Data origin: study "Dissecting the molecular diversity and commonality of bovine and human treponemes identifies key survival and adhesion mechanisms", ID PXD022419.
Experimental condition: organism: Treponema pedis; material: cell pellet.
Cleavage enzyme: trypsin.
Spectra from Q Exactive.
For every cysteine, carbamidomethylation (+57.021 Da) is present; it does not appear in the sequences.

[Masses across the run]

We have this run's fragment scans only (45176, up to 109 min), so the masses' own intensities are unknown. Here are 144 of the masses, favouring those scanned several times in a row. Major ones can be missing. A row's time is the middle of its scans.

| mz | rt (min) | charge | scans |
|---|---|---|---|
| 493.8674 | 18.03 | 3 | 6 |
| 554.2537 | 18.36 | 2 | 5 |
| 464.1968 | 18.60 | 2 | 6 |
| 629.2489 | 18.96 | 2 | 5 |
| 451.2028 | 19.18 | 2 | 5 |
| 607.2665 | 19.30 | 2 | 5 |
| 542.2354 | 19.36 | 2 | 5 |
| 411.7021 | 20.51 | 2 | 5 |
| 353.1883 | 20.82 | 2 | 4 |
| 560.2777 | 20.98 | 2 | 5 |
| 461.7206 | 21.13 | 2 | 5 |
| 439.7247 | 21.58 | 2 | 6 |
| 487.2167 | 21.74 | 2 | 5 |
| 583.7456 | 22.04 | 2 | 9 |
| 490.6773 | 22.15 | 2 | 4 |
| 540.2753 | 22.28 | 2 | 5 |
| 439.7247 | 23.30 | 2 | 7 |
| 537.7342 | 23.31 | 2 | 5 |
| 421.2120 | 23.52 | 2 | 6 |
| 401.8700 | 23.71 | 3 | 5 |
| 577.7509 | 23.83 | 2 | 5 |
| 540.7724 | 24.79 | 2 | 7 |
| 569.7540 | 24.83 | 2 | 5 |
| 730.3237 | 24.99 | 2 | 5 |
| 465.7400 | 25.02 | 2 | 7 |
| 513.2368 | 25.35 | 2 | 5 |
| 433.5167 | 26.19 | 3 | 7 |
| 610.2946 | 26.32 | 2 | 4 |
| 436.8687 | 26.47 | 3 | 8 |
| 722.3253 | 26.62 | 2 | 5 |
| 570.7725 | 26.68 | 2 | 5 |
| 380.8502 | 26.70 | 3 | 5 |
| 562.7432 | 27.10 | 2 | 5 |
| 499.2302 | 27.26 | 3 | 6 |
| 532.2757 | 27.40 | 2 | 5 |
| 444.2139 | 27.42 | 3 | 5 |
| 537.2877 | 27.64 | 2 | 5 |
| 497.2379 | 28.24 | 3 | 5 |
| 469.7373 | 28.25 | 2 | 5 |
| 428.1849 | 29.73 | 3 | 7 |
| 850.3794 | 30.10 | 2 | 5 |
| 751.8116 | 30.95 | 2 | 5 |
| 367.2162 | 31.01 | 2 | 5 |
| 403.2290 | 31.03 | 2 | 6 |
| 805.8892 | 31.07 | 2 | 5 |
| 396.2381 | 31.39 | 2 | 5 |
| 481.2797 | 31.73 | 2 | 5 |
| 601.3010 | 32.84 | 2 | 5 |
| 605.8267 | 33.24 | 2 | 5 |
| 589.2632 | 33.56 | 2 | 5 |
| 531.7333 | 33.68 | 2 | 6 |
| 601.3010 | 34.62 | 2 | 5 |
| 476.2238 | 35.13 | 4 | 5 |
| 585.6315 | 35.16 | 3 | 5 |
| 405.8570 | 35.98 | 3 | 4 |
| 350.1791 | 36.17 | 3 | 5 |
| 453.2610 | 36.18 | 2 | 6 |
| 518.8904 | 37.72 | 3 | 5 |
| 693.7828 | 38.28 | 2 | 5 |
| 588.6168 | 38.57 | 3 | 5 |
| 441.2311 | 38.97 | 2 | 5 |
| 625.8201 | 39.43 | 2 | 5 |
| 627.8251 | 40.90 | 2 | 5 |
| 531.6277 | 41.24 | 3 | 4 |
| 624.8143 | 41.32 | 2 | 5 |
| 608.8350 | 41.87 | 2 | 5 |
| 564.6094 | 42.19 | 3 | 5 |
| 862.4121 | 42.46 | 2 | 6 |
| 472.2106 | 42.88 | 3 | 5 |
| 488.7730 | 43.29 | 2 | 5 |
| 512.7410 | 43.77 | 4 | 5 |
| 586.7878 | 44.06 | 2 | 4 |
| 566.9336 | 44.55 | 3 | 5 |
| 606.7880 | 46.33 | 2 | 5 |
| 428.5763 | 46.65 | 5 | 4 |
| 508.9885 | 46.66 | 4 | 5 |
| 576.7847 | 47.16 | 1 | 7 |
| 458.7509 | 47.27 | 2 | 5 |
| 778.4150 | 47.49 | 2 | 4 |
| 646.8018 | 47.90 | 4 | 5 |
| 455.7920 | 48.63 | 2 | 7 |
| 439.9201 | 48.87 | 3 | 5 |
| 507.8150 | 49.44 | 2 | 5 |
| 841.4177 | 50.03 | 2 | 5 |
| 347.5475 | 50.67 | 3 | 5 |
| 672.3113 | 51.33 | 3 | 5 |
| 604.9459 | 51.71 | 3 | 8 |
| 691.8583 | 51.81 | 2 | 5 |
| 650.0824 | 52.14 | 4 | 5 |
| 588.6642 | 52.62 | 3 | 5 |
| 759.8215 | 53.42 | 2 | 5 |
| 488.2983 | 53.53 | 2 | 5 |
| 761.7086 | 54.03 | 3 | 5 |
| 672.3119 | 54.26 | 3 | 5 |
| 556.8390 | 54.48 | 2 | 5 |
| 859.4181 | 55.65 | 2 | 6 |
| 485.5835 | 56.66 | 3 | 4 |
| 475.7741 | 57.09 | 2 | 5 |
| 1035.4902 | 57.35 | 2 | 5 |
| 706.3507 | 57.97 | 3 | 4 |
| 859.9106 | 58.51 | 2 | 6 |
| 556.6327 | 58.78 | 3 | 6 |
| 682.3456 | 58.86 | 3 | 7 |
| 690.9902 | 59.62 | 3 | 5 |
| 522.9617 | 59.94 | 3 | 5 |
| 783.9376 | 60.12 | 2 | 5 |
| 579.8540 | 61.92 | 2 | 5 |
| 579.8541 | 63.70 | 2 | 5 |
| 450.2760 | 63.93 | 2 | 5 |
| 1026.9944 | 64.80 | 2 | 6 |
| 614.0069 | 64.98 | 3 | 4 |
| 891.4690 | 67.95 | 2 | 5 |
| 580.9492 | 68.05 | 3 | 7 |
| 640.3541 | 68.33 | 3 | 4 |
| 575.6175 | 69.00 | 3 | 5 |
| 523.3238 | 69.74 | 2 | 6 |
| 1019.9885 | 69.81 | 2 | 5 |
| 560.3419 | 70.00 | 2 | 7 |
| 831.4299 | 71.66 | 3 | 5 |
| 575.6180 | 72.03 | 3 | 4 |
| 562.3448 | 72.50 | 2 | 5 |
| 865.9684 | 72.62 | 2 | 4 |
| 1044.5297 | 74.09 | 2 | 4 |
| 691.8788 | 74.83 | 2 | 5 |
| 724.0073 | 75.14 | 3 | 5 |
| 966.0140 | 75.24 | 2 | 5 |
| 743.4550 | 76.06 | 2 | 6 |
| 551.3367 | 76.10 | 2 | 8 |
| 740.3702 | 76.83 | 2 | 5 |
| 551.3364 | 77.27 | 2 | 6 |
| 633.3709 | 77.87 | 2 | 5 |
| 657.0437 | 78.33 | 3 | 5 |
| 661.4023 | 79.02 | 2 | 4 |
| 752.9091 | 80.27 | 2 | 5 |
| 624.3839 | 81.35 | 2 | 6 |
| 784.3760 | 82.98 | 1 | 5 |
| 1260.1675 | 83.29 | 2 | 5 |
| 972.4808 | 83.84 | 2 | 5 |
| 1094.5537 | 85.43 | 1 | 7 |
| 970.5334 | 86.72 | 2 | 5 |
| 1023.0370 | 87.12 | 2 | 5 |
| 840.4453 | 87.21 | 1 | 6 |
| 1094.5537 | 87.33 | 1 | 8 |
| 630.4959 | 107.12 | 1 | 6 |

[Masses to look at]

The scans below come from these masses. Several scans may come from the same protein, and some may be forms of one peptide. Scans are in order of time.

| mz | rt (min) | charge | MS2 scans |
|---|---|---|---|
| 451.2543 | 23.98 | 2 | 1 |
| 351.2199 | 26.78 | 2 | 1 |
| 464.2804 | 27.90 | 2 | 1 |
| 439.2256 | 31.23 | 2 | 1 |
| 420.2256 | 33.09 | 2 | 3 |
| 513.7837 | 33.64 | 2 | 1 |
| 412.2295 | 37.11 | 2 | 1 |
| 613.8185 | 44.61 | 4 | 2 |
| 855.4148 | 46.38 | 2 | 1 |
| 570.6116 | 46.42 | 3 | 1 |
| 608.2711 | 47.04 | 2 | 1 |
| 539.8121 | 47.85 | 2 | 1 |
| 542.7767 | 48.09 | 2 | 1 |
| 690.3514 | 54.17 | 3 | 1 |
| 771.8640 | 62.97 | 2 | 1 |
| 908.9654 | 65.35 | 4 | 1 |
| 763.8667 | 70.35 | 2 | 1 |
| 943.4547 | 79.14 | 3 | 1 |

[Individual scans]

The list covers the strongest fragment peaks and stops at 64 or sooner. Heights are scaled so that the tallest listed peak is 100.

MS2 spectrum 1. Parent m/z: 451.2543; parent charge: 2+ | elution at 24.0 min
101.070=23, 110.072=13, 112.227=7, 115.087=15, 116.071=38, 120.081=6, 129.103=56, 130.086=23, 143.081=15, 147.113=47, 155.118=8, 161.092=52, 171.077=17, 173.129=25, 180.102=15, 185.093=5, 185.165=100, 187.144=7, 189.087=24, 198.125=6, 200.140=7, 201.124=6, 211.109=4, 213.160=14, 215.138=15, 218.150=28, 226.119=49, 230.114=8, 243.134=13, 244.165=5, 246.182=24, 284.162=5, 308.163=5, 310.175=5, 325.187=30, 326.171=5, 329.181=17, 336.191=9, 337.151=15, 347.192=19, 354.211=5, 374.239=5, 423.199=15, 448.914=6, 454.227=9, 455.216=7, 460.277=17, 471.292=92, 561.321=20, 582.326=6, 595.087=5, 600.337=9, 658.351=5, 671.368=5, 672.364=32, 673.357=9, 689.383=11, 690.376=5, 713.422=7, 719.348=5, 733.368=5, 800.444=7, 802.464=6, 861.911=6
Fragment ions: 101.070 [immonium Q], 129.103 [y1-H2O], 130.086 [y1-NH3], 147.113 [y1], 161.092 [a2], 171.077 [b2-H2O], 189.087 [b2], 246.182 [y2], 284.162 [b3-H2O], 325.187 [internal PQV], 374.239 [y3], 454.227 [internal EPQV], 471.292 [y4], 582.326 [y5-H2O], 600.337 [y5], 713.422 [y6], 800.444 [y7]
Suggested sequence: TSLEPQVK
Est. probability: 0.99
Source protein: Iron compound ABC transporter periplasmic iron compound-binding protein (TPE_1650, S5ZNI2, Treponema pedis)
Probably co-isolated: VIQTIEAK (2+, m/z 451.27): 213.160 [b2], 218.150 [y2], 347.192 [y3], 460.277 [y4], 561.321 [y5], 689.383 [y6], 802.464 [y7]

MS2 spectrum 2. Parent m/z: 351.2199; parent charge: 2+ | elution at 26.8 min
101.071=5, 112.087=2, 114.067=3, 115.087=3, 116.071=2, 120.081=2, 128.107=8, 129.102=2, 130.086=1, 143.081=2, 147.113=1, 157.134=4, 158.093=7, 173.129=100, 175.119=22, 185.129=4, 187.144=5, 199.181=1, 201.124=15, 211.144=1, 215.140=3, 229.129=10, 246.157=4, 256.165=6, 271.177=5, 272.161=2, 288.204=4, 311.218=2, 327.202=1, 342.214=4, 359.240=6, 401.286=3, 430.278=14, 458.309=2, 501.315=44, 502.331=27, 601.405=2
Fragment ions: 112.087 [immonium R-NH3], 115.087 [internal AA-CO], 143.081 [internal AA], 157.134 [internal LA-CO], 158.093 [y1-NH3], 173.129 [a2], 175.119 [y1], 185.129 [internal LA], 201.124 [b2], 229.129 [y2-NH3], 246.157 [y2], 256.165 [internal LAA], 272.161 [b3], 327.202 [internal AAIA], 342.214 [prec-H2O^2+], 359.240 [y3], 430.278 [y4], 501.315 [y5]
Suggested sequence: SLAAIAR
Est. probability: 0.99
Source protein: Protein-glutamate methylesterase/protein-glutamine glutaminase (cheB, S5ZZZ7, Treponema pedis)

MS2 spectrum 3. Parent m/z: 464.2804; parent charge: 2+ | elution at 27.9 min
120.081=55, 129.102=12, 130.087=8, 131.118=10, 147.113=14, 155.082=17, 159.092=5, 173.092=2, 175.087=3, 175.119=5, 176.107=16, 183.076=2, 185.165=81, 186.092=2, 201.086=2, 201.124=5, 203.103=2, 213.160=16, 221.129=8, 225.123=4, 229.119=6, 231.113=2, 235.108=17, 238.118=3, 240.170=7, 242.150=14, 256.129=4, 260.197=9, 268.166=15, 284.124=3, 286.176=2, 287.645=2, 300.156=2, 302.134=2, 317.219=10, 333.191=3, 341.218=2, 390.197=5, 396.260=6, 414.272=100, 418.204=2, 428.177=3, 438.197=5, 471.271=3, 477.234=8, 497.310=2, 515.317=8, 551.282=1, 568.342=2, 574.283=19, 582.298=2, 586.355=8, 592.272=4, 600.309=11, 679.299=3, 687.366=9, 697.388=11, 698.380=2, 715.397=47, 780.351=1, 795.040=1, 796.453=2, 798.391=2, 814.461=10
Fragment ions: 129.102 [y1-H2O], 130.087 [y1-NH3], 147.113 [y1], 155.082 [internal PG], 173.092 [internal AT], 183.076 [internal EA-H2O], 185.165 [a2], 201.086 [internal EA], 201.124 [internal VE-CO], 213.160 [b2], 229.119 [internal VE], 238.118 [internal TPG-H2O], 256.129 [internal TPG], 260.197 [y2], 268.166 [internal PGL], 284.124 [internal EAT-H2O], 300.156 [internal VEA], 302.134 [internal EAT], 317.219 [y3], 396.260 [y4-H2O], 414.272 [y4], 497.310 [y5-H2O], 515.317 [y5], 568.342 [y6-H2O], 586.355 [y6], 697.388 [y7-H2O], 698.380 [y7-NH3], 715.397 [y7], 796.453 [y8-H2O], 814.461 [y8]
Suggested sequence: IVEATPGLK
Est. probability: 0.99
Source protein: Protein-glutamate methylesterase/protein-glutamine glutaminase (cheB, S5ZZZ7, Treponema pedis)

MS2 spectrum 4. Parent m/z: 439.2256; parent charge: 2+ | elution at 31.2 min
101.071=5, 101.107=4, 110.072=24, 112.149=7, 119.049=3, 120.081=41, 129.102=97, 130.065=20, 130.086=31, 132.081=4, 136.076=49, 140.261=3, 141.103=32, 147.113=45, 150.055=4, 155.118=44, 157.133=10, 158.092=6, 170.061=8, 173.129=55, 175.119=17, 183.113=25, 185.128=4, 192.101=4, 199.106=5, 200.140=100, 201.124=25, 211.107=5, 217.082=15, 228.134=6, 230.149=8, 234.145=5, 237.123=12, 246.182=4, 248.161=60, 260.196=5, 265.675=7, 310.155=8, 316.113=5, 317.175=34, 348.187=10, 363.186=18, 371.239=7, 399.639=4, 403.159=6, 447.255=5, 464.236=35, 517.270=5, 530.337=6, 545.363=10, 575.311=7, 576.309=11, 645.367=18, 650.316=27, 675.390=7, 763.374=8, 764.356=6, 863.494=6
Fragment ions: 101.107 [immonium K], 129.102 [y1-H2O], 130.086 [y1-NH3], 147.113 [y1], 200.140 [a2], 211.107 [b2-NH3], 228.134 [b2], 230.149 [y2-H2O], 248.161 [y2], 363.186 [y3], 403.159 [internal WTD], 464.236 [y4], 650.316 [y5]
Suggested sequence: NIWTDTK
Est. probability: 0.90
Source protein: Iron compound ABC transporter periplasmic iron compound-binding protein (TPE_1650, S5ZNI2, Treponema pedis)

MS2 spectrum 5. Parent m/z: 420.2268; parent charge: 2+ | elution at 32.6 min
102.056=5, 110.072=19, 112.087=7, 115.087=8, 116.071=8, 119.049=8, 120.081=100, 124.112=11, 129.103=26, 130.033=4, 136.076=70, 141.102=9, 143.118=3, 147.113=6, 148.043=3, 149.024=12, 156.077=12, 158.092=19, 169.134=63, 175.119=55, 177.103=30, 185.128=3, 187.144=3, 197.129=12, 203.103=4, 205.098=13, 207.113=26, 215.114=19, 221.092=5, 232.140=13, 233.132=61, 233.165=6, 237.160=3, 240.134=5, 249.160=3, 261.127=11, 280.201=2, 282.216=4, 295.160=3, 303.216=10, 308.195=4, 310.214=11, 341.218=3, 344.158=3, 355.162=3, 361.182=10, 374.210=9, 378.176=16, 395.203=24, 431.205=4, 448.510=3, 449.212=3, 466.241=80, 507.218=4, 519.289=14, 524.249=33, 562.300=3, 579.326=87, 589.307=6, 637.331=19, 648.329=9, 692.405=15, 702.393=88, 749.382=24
Fragment ions: 112.087 [immonium R-NH3], 136.076 [immonium Y], 158.092 [y1-NH3], 175.119 [y1], 185.128 [internal LA], 197.129 [b2-CH4SO], 215.114 [y2-NH3], 221.092 [internal YG], 232.140 [y2], 233.132 [a2], 261.127 [b2], 310.214 [b3-CH4SO], 374.210 [b3], 378.176 [y3-NH3], 395.203 [y3], 449.212 [y4-NH3], 466.241 [y4], 562.300 [y5-NH3], 579.326 [y5], 692.405 [y6]
Suggested sequence: M[Oxidation]LLAYGR
Est. probability: 0.99
Source protein: Protein-glutamate methylesterase/protein-glutamine glutaminase (cheB, S5ZZZ7, Treponema pedis)

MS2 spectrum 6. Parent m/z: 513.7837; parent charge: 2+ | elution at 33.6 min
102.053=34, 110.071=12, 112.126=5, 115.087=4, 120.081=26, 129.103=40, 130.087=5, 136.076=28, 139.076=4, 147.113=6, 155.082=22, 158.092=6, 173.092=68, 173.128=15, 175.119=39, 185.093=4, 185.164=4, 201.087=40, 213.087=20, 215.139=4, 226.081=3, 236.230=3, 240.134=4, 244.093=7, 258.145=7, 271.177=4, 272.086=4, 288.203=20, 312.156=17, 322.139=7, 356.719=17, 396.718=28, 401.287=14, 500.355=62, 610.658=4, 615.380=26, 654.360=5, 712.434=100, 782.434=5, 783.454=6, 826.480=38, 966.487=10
Fragment ions: 102.053 [immonium E], 158.092 [y1-NH3], 173.092 [a2], 175.119 [y1], 185.093 [internal PD-CO], 201.087 [b2], 213.087 [internal PD], 226.081 [internal EN-H2O], 244.093 [internal EN], 271.177 [y2-NH3], 288.203 [y2], 312.156 [internal PDV], 356.719 [y6^2+], 401.287 [y3], 500.355 [y4], 615.380 [y5], 712.434 [y6], 826.480 [y7]
Suggested sequence: AENPDVILR
Est. probability: 0.99
Source protein: Iron compound ABC transporter periplasmic iron compound-binding protein (TPE_1650, S5ZNI2, Treponema pedis)

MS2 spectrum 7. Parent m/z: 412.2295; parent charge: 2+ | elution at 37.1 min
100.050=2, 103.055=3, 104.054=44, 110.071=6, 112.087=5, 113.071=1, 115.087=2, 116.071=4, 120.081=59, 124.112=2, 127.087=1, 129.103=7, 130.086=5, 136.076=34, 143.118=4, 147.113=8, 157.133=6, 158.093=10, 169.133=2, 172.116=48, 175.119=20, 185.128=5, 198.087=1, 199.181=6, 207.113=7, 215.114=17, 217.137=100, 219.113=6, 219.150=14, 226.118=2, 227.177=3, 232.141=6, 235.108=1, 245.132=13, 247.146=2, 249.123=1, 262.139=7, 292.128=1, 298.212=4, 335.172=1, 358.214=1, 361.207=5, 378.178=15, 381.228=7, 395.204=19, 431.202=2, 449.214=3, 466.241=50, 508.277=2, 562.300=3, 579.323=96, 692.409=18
Compared with scan 5, this peptide measures about 15.99 Da lighter. Shared peaks include scan 5's y1, y2, y3, y4, y5 and y6. Shifted by that mass: scan 5's b2 to 245.132, b3 to 358.214.
Fragment ions: 104.054 [immonium M], 112.087 [immonium R-NH3], 136.076 [immonium Y], 157.133 [internal LA-CO], 158.093 [y1-NH3], 175.119 [y1], 185.128 [internal LA], 199.181 [internal LL-CO], 207.113 [internal AY-CO], 215.114 [y2-NH3], 217.137 [a2], 227.177 [internal LL], 232.141 [y2], 235.108 [internal AY], 245.132 [b2], 292.128 [internal AYG], 298.212 [internal LLA], 358.214 [b3], 378.178 [y3-NH3], 395.204 [y3], 449.214 [y4-NH3], 466.241 [y4], 562.300 [y5-NH3], 579.323 [y5], 692.409 [y6]
Suggested sequence: MLLAYGR
Est. probability: 0.99
Source protein: Protein-glutamate methylesterase/protein-glutamine glutaminase (cheB, S5ZZZ7, Treponema pedis)

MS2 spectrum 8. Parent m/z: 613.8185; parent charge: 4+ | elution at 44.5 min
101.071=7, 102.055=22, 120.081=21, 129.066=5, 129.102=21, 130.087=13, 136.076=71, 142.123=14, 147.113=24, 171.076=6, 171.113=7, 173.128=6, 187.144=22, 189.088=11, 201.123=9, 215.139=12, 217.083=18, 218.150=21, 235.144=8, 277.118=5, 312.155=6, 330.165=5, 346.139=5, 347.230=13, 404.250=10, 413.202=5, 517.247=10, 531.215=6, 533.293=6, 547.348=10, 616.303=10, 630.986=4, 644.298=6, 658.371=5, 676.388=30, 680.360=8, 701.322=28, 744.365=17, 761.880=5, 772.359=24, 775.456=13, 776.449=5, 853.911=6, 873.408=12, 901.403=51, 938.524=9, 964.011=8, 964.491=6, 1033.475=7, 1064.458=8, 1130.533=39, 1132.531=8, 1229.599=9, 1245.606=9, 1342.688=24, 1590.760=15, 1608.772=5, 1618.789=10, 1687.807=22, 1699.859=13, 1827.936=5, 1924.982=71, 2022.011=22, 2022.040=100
Fragment ions: 101.071 [immonium Q], 102.055 [immonium E], 120.081 [immonium F], 129.102 [y1-H2O], 130.087 [y1-NH3], 147.113 [y1], 187.144 [a2], 201.123 [y2-NH3], 215.139 [b2], 218.150 [y2], 312.155 [b3-H2O], 330.165 [b3], 404.250 [y4], 413.202 [b4-H2O], 533.293 [y5], 680.360 [y6], 772.359 [b15-NH3^2+], 1827.936 [y17], 1924.982 [y18], 2022.040 [y19]
Suggested sequence: ITDTPPQSGHRPSADVLFESVAK
Est. probability: 0.99
Source protein: Protein-glutamate methylesterase/protein-glutamine glutaminase (cheB, S5ZZZ7, Treponema pedis)

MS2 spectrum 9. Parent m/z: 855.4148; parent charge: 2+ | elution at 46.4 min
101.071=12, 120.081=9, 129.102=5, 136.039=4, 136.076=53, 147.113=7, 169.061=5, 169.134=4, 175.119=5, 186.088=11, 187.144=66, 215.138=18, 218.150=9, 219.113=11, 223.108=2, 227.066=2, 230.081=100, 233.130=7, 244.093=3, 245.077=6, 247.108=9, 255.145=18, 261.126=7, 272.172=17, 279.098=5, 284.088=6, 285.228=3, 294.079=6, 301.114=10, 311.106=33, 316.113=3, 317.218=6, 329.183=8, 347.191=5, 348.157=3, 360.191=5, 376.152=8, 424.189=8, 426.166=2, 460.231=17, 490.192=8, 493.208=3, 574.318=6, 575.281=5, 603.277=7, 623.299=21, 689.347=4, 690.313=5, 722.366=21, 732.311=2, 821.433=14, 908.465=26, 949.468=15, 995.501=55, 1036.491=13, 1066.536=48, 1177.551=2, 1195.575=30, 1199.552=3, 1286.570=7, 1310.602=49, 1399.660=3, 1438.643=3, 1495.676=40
Fragment ions: 101.071 [immonium Q], 136.076 [immonium Y], 175.119 [y1], 186.088 [internal GQ], 187.144 [a2], 215.138 [b2], 227.066 [internal DE-H2O], 244.093 [internal QD], 245.077 [internal DE], 255.145 [y2-NH3], 272.172 [y2], 301.114 [internal GQD], 316.113 [internal DEA], 460.231 [y4], 623.299 [y5], 722.366 [y6], 821.433 [y7], 908.465 [y8], 995.501 [y9], 1066.536 [y10], 1177.551 [y11-H2O], 1195.575 [y11], 1310.602 [y12], 1438.643 [b14], 1495.676 [y14]
Suggested sequence: TLGQDEASSVVYGMPR
Est. probability: 0.99
Source protein: Protein-glutamate methylesterase/protein-glutamine glutaminase (cheB, S5ZZZ7, Treponema pedis)
Probably co-isolated: YM[Oxidation]LSYSPYDNIEAK (2+, m/z 855.39): 147.113 [y1], 218.150 [y2], 311.106 [b2], 347.191 [y3], 424.189 [b3], 574.318 [y5], 689.347 [y6], 949.468 [y8], 1036.491 [y9], 1199.552 [y10]

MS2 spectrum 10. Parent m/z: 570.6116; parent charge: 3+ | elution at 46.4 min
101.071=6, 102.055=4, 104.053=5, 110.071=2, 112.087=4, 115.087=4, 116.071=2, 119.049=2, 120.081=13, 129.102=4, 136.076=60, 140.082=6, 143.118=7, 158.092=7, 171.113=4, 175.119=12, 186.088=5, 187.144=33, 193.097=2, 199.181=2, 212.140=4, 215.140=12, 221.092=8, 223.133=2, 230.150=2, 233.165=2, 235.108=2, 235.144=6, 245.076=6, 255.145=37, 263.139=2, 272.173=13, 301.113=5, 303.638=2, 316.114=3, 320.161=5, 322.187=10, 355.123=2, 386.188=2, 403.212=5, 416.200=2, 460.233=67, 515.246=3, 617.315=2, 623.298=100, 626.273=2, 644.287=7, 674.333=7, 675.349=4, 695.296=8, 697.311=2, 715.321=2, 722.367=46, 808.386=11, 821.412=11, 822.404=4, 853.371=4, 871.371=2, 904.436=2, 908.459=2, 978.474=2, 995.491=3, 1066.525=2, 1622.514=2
Same neutral mass as scan 9, at another charge and at about the same time. Recurring here: scan 9's y1, y2, y4, y5, y6, y8, y9 and y10.
Fragment ions: 101.071 [immonium Q], 102.055 [immonium E], 104.053 [immonium M], 112.087 [immonium R-NH3], 136.076 [immonium Y], 143.118 [internal LG-CO], 158.092 [y1-NH3], 171.113 [internal LG], 175.119 [y1], 186.088 [internal GQ], 187.144 [a2], 193.097 [internal YG-CO], 215.140 [b2], 221.092 [internal YG], 235.144 [internal VY-CO], 245.076 [internal DE], 255.145 [y2-NH3], 263.139 [internal VY], 272.173 [y2], 301.113 [internal GQD], 303.638 [y5-NH3^2+], 316.114 [internal DEA], 320.161 [internal VYG], 386.188 [y3-NH3], 403.212 [y3], 460.233 [y4], 515.246 [b5], 623.298 [y5], 626.273 [b6-H2O], 644.287 [b6], 697.311 [b7-H2O], 715.321 [b7], 722.367 [y6], 871.371 [b9-H2O], 908.459 [y8], 978.474 [y9-NH3], 995.491 [y9], 1066.525 [y10]
Suggested sequence: TLGQDEASSVVYGMPR
Est. probability: 0.99
Source protein: Protein-glutamate methylesterase/protein-glutamine glutaminase (cheB, S5ZZZ7, Treponema pedis)

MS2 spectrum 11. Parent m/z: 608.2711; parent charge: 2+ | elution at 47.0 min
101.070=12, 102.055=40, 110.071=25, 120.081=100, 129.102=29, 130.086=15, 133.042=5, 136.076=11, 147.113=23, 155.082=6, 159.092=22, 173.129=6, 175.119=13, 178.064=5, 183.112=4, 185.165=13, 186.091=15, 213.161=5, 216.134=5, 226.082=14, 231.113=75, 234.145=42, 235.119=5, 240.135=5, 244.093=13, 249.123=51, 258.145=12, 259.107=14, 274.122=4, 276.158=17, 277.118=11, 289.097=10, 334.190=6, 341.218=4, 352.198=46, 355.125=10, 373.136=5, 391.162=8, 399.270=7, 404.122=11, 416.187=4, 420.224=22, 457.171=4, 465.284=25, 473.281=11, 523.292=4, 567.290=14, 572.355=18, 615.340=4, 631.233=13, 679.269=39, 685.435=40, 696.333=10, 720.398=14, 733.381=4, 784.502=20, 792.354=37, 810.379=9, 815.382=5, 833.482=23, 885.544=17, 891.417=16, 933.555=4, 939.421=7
Fragment ions: 102.055 [a1], 120.081 [immonium F], 129.102 [y1-H2O], 130.086 [y1-NH3], 147.113 [y1], 159.092 [immonium W], 216.134 [y2-H2O], 226.082 [internal EN-H2O], 234.145 [y2], 244.093 [internal EN], 249.123 [a2], 259.107 [b2-H2O], 277.118 [b2], 355.125 [internal ENE-H2O], 373.136 [internal ENE], 391.162 [internal FEN], 420.224 [y3], 567.290 [y4], 631.233 [b5-H2O], 696.333 [y5], 810.379 [y6], 939.421 [y7]
Suggested sequence: EFENEFWSK
Est. probability: 0.99
Source protein: Iron compound ABC transporter periplasmic iron compound-binding protein (TPE_1650, S5ZNI2, Treponema pedis)
Probably co-isolated: LTHIPTGLVVICQDEK (3+, m/z 608.33): 352.198 [b3], 465.284 [b4], 679.269 [y5], 792.354 [y6], 833.482 [b8]

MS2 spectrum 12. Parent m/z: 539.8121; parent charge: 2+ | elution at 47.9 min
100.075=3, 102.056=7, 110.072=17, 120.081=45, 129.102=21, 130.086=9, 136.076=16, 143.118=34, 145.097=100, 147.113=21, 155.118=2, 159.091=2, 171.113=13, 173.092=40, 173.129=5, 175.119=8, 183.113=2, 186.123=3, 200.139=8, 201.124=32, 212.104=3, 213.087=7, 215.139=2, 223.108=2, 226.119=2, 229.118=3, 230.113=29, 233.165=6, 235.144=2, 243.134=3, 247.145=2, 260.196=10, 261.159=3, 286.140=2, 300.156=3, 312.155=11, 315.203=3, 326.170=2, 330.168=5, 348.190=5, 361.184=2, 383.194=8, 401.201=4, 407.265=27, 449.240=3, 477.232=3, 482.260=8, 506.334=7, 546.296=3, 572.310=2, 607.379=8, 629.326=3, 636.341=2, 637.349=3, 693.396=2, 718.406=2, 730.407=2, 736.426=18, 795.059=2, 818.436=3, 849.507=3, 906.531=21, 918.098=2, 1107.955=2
Fragment ions: 102.056 [immonium E], 120.081 [immonium F], 129.102 [y1-H2O], 130.086 [y1-NH3], 143.118 [internal GI-CO], 145.097 [a2], 147.113 [y1], 171.113 [internal GI], 173.092 [b2], 173.129 [internal TV-CO], 183.113 [internal TV-H2O], 201.124 [internal TV], 212.104 [b3-H2O], 215.139 [internal IE-CO], 230.113 [b3], 233.165 [internal FL-CO], 243.134 [internal IE], 247.145 [internal VF], 260.196 [y2], 261.159 [internal FL], 300.156 [internal GIE], 312.155 [internal ETV-H2O], 330.168 [internal ETV], 348.190 [internal TVF], 401.201 [internal GIET], 407.265 [y3], 477.232 [internal ETVF], 506.334 [y4], 607.379 [y5], 718.406 [y6-H2O], 736.426 [y6], 849.507 [y7], 906.531 [y8]
Suggested sequence: TAGIETVFLK
Est. probability: 0.99
Source protein: Iron compound ABC transporter periplasmic iron compound-binding protein (TPE_1650, S5ZNI2, Treponema pedis)

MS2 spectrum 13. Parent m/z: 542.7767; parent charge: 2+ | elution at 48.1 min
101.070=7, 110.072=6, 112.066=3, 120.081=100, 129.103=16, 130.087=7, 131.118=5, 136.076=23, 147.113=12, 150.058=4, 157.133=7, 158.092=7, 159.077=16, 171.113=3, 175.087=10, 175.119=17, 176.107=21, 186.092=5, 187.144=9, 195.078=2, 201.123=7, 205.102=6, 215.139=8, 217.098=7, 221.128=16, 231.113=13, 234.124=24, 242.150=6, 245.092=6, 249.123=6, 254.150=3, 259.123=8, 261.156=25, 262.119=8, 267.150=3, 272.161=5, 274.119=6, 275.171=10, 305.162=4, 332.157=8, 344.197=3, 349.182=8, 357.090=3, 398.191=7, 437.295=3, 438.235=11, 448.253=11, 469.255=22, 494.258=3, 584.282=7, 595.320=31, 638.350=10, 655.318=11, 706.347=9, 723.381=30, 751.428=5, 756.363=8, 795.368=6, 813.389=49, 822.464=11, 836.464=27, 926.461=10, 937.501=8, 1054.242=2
Fragment ions: 120.081 [immonium F], 158.092 [y1-NH3], 159.077 [b2], 175.119 [y1], 242.150 [internal ALG], 254.150 [b3-H2O], 272.161 [b3], 305.162 [y2-NH3], 398.191 [y7-H2O^2+], 469.255 [y3], 584.282 [y4], 655.318 [y5], 756.363 [y6], 795.368 [y7-H2O], 813.389 [y7], 926.461 [y8]
Suggested sequence: SALGTADFFR
Est. probability: 0.99
Source protein: Peptidyl-tRNA hydrolase (pth, S5ZQ20, Treponema pedis)
Probably co-isolated: FTLQFVSSR (2+, m/z 542.80): 249.123 [b2], 349.182 [y3], 448.253 [y4], 595.320 [y5], 723.381 [y6], 836.464 [y7]

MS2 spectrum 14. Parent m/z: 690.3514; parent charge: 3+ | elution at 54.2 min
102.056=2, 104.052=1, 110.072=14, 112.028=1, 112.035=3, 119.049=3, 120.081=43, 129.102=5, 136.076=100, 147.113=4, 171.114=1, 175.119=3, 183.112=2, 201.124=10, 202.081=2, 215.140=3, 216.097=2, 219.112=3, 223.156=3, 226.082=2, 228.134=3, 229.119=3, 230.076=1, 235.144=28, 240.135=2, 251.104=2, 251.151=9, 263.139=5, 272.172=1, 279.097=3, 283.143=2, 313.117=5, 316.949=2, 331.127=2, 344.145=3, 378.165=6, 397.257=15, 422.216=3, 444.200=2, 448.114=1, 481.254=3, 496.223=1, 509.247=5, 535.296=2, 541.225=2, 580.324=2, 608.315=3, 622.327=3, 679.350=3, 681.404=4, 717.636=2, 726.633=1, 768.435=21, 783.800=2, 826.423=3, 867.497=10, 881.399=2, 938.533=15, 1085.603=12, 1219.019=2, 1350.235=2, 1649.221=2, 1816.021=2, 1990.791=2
Fragment ions: 110.072 [immonium H], 120.081 [immonium F], 129.102 [y1-H2O], 136.076 [immonium Y], 147.113 [y1], 171.114 [internal AV], 201.124 [internal DL-CO], 202.081 [internal DN-CO], 216.097 [internal NT], 219.112 [internal FA], 223.156 [internal IH-CO], 228.134 [internal NI], 229.119 [internal DL], 230.076 [internal DN], 235.144 [a2], 251.104 [internal YD-CO], 251.151 [internal IH], 263.139 [b2], 279.097 [internal YD], 331.127 [internal DNT], 344.145 [internal DLD], 378.165 [b3], 397.257 [y3], 422.216 [internal GNIH], 681.404 [y6], 768.435 [y7], 867.497 [y8], 938.533 [y9], 1085.603 [y10]
Suggested sequence: VYDLDNTYFAVSGNIHIK
Est. probability: 0.99
Source protein: Iron compound ABC transporter periplasmic iron compound-binding protein (TPE_1650, S5ZNI2, Treponema pedis)

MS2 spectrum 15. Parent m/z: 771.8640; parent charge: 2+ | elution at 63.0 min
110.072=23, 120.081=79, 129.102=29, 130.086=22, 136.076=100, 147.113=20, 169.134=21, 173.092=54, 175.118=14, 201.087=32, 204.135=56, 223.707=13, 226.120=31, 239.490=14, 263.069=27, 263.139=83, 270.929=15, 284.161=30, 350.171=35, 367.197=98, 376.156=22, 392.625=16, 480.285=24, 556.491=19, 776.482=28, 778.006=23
Fragment ions: 129.102 [y1-H2O], 130.086 [y1-NH3], 136.076 [immonium Y], 147.113 [y1], 173.092 [a2], 201.087 [b2], 204.135 [y2], 263.069 [internal DM[Oxidation]], 350.171 [y3-NH3], 367.197 [y3], 376.156 [internal LDM[Oxidation]], 480.285 [y4]
Suggested sequence: EALDM[Oxidation]LENMIYGK
Est. probability: 0.75
Alternative assignments: EALDMLENM[Oxidation]IYGK, 0.10
Same sequence; the site is what is uncertain.
Source protein: Iron compound ABC transporter periplasmic iron compound-binding protein (TPE_1650, S5ZNI2, Treponema pedis)

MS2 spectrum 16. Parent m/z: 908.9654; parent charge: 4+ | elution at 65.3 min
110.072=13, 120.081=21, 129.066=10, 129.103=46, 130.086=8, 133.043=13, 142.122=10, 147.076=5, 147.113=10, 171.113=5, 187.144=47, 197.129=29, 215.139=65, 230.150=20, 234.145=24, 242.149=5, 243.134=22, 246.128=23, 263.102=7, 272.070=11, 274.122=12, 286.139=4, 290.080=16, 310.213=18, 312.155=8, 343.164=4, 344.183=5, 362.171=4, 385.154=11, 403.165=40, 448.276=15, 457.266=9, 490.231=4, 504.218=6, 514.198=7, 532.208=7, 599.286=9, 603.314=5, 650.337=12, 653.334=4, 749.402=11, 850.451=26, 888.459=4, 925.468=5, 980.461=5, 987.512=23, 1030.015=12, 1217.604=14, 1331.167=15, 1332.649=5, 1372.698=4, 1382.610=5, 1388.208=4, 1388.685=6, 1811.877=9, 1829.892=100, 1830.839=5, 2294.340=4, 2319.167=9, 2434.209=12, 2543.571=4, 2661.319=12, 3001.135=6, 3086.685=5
Fragment ions: 110.072 [immonium H], 120.081 [immonium F], 129.066 [internal GA], 129.103 [y1-H2O], 130.086 [y1-NH3], 133.043 [immonium C(cam)], 147.113 [y1], 171.113 [internal LG], 187.144 [a2], 197.129 [b2-H2O], 215.139 [b2], 230.150 [internal TK], 234.145 [y2], 242.149 [internal LGA], 243.134 [internal IE], 246.128 [internal CL-CO], 263.102 [internal DF], 272.070 [internal EC-H2O], 274.122 [internal CL], 286.139 [internal AVD], 290.080 [internal EC], 310.213 [b3-H2O], 344.183 [internal TIE], 362.171 [internal VDF], 385.154 [internal IEC-H2O], 403.165 [internal IEC], 448.276 [y4], 457.266 [b4], 532.208 [internal ECLE], 599.286 [b5-H2O], 650.337 [y6], 653.334 [y19^3+], 749.402 [y7], 850.451 [y8], 925.468 [y27^3+], 987.512 [y9], 1030.015 [y20^2+], 1217.604 [y23^2+], 1331.167 [y26^2+], 1372.698 [y13], 1811.877 [y18-H2O], 1829.892 [y18], 2319.167 [y22], 2434.209 [y23], 2661.319 [y26]
Suggested sequence: ITIECLELGAVDFITKPSGSESANLHTVSDTLSK
Est. probability: 0.99
Source protein: Protein-glutamate methylesterase/protein-glutamine glutaminase (cheB, S5ZZZ7, Treponema pedis)

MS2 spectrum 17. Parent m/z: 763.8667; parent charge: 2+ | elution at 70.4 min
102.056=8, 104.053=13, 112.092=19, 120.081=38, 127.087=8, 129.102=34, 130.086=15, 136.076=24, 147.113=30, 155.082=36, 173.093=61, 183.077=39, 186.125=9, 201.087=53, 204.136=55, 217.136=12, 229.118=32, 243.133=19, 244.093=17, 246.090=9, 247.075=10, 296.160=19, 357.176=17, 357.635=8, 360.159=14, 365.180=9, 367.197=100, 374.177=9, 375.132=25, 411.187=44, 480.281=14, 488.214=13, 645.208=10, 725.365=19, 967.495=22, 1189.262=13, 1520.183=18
Fragment ions: 102.056 [a1], 104.053 [immonium M], 129.102 [y1-H2O], 130.086 [y1-NH3], 136.076 [immonium Y], 147.113 [y1], 173.093 [a2], 183.077 [b2-H2O], 186.125 [y2-H2O], 201.087 [b2], 204.136 [y2], 229.118 [internal LD], 243.133 [internal LE], 244.093 [internal EN], 246.090 [internal NM], 247.075 [internal DM], 296.160 [b3-H2O], 357.176 [internal LEN], 360.159 [internal LDM], 367.197 [y3], 374.177 [internal MLE], 375.132 [internal ENM], 411.187 [b4-H2O], 480.281 [y4], 725.365 [y6], 967.495 [y8]
Suggested sequence: EALDMLENMIYGK
Est. probability: 0.99
Source protein: Iron compound ABC transporter periplasmic iron compound-binding protein (TPE_1650, S5ZNI2, Treponema pedis)

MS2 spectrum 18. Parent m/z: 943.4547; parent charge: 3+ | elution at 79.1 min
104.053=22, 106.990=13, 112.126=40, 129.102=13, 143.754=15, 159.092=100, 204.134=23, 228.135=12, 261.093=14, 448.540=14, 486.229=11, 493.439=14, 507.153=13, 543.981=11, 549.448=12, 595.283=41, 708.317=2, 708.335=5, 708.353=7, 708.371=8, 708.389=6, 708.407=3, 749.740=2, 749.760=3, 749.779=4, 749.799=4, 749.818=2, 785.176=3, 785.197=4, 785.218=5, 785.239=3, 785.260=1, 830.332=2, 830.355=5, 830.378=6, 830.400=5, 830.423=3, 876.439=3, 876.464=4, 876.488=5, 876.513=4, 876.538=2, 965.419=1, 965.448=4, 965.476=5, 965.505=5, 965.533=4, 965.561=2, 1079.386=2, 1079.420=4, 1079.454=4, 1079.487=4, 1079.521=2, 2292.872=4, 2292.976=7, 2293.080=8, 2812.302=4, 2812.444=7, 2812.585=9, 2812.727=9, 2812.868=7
Fragment ions: 104.053 [immonium M], 129.102 [y1-H2O], 159.092 [immonium W], 204.134 [y2], 486.229 [b4], 595.283 [y5], 708.371 [y6], 830.378 [b8], 876.464 [y8-H2O], 965.505 [y9], 1079.521 [y10-NH3]
Suggested sequence: VAWEMGGVMEQISLSNMASVINNYGK
Est. probability: 0.60
Source protein: Protein-glutamate methylesterase/protein-glutamine glutaminase (cheB, S5ZZZ7, Treponema pedis), if the peptide is right

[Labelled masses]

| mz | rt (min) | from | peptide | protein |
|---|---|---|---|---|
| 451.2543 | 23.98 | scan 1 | TSLEPQVK | Iron compound ABC transporter periplasmic iron compound-binding protein (S5ZNI2) |
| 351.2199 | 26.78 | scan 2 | SLAAIAR | cheB |
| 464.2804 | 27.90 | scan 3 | IVEATPGLK | cheB |
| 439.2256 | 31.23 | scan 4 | NIWTDTK | Iron compound ABC transporter periplasmic iron compound-binding protein (S5ZNI2) |
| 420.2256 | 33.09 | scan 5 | M[Oxidation]LLAYGR | cheB |
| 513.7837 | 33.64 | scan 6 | AENPDVILR | Iron compound ABC transporter periplasmic iron compound-binding protein (S5ZNI2) |
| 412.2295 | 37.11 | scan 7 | MLLAYGR | cheB |
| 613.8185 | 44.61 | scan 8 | ITDTPPQSGHRPSADVLFESVAK | cheB |
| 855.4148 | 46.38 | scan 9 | TLGQDEASSVVYGMPR | cheB |
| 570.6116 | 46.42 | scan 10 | TLGQDEASSVVYGMPR | cheB |
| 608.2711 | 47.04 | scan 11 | EFENEFWSK | Iron compound ABC transporter periplasmic iron compound-binding protein (S5ZNI2) |
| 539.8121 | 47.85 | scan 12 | TAGIETVFLK | Iron compound ABC transporter periplasmic iron compound-binding protein (S5ZNI2) |
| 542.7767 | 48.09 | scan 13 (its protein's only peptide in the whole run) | SALGTADFFR | pth (rests on one peptide) |
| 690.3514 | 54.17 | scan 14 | VYDLDNTYFAVSGNIHIK | Iron compound ABC transporter periplasmic iron compound-binding protein (S5ZNI2) |
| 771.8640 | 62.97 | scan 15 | EALDM[Oxidation]LENMIYGK (site uncertain) | Iron compound ABC transporter periplasmic iron compound-binding protein (S5ZNI2) |
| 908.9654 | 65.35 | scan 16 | ITIECLELGAVDFITKPSGSESANLHTVSDTLSK | cheB |
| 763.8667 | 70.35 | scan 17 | EALDMLENMIYGK | Iron compound ABC transporter periplasmic iron compound-binding protein (S5ZNI2) |
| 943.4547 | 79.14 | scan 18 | VAWEMGGVMEQISLSNMASVINNYGK (uncertain) | cheB, if the peptide is right |

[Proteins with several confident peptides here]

- Scans 1, 4, 6, 11, 12, 14, 15 and 17: 7 peptides of Iron compound ABC transporter periplasmic iron compound-binding protein (TPE_1650, S5ZNI2, Treponema pedis). These scans cover residues 143-160, 239-245, 260-268, 284-292 and 301-331 of its 331 residues.
- Scans 2, 3, 5, 7, 8, 9, 10 and 16: 6 peptides of Protein-glutamate methylesterase/protein-glutamine glutaminase (cheB, S5ZZZ7, Treponema pedis). These scans cover residues 22-30, 93-133, 275-304 and 336-351 of its 380 residues. Scan 18 may belong here too.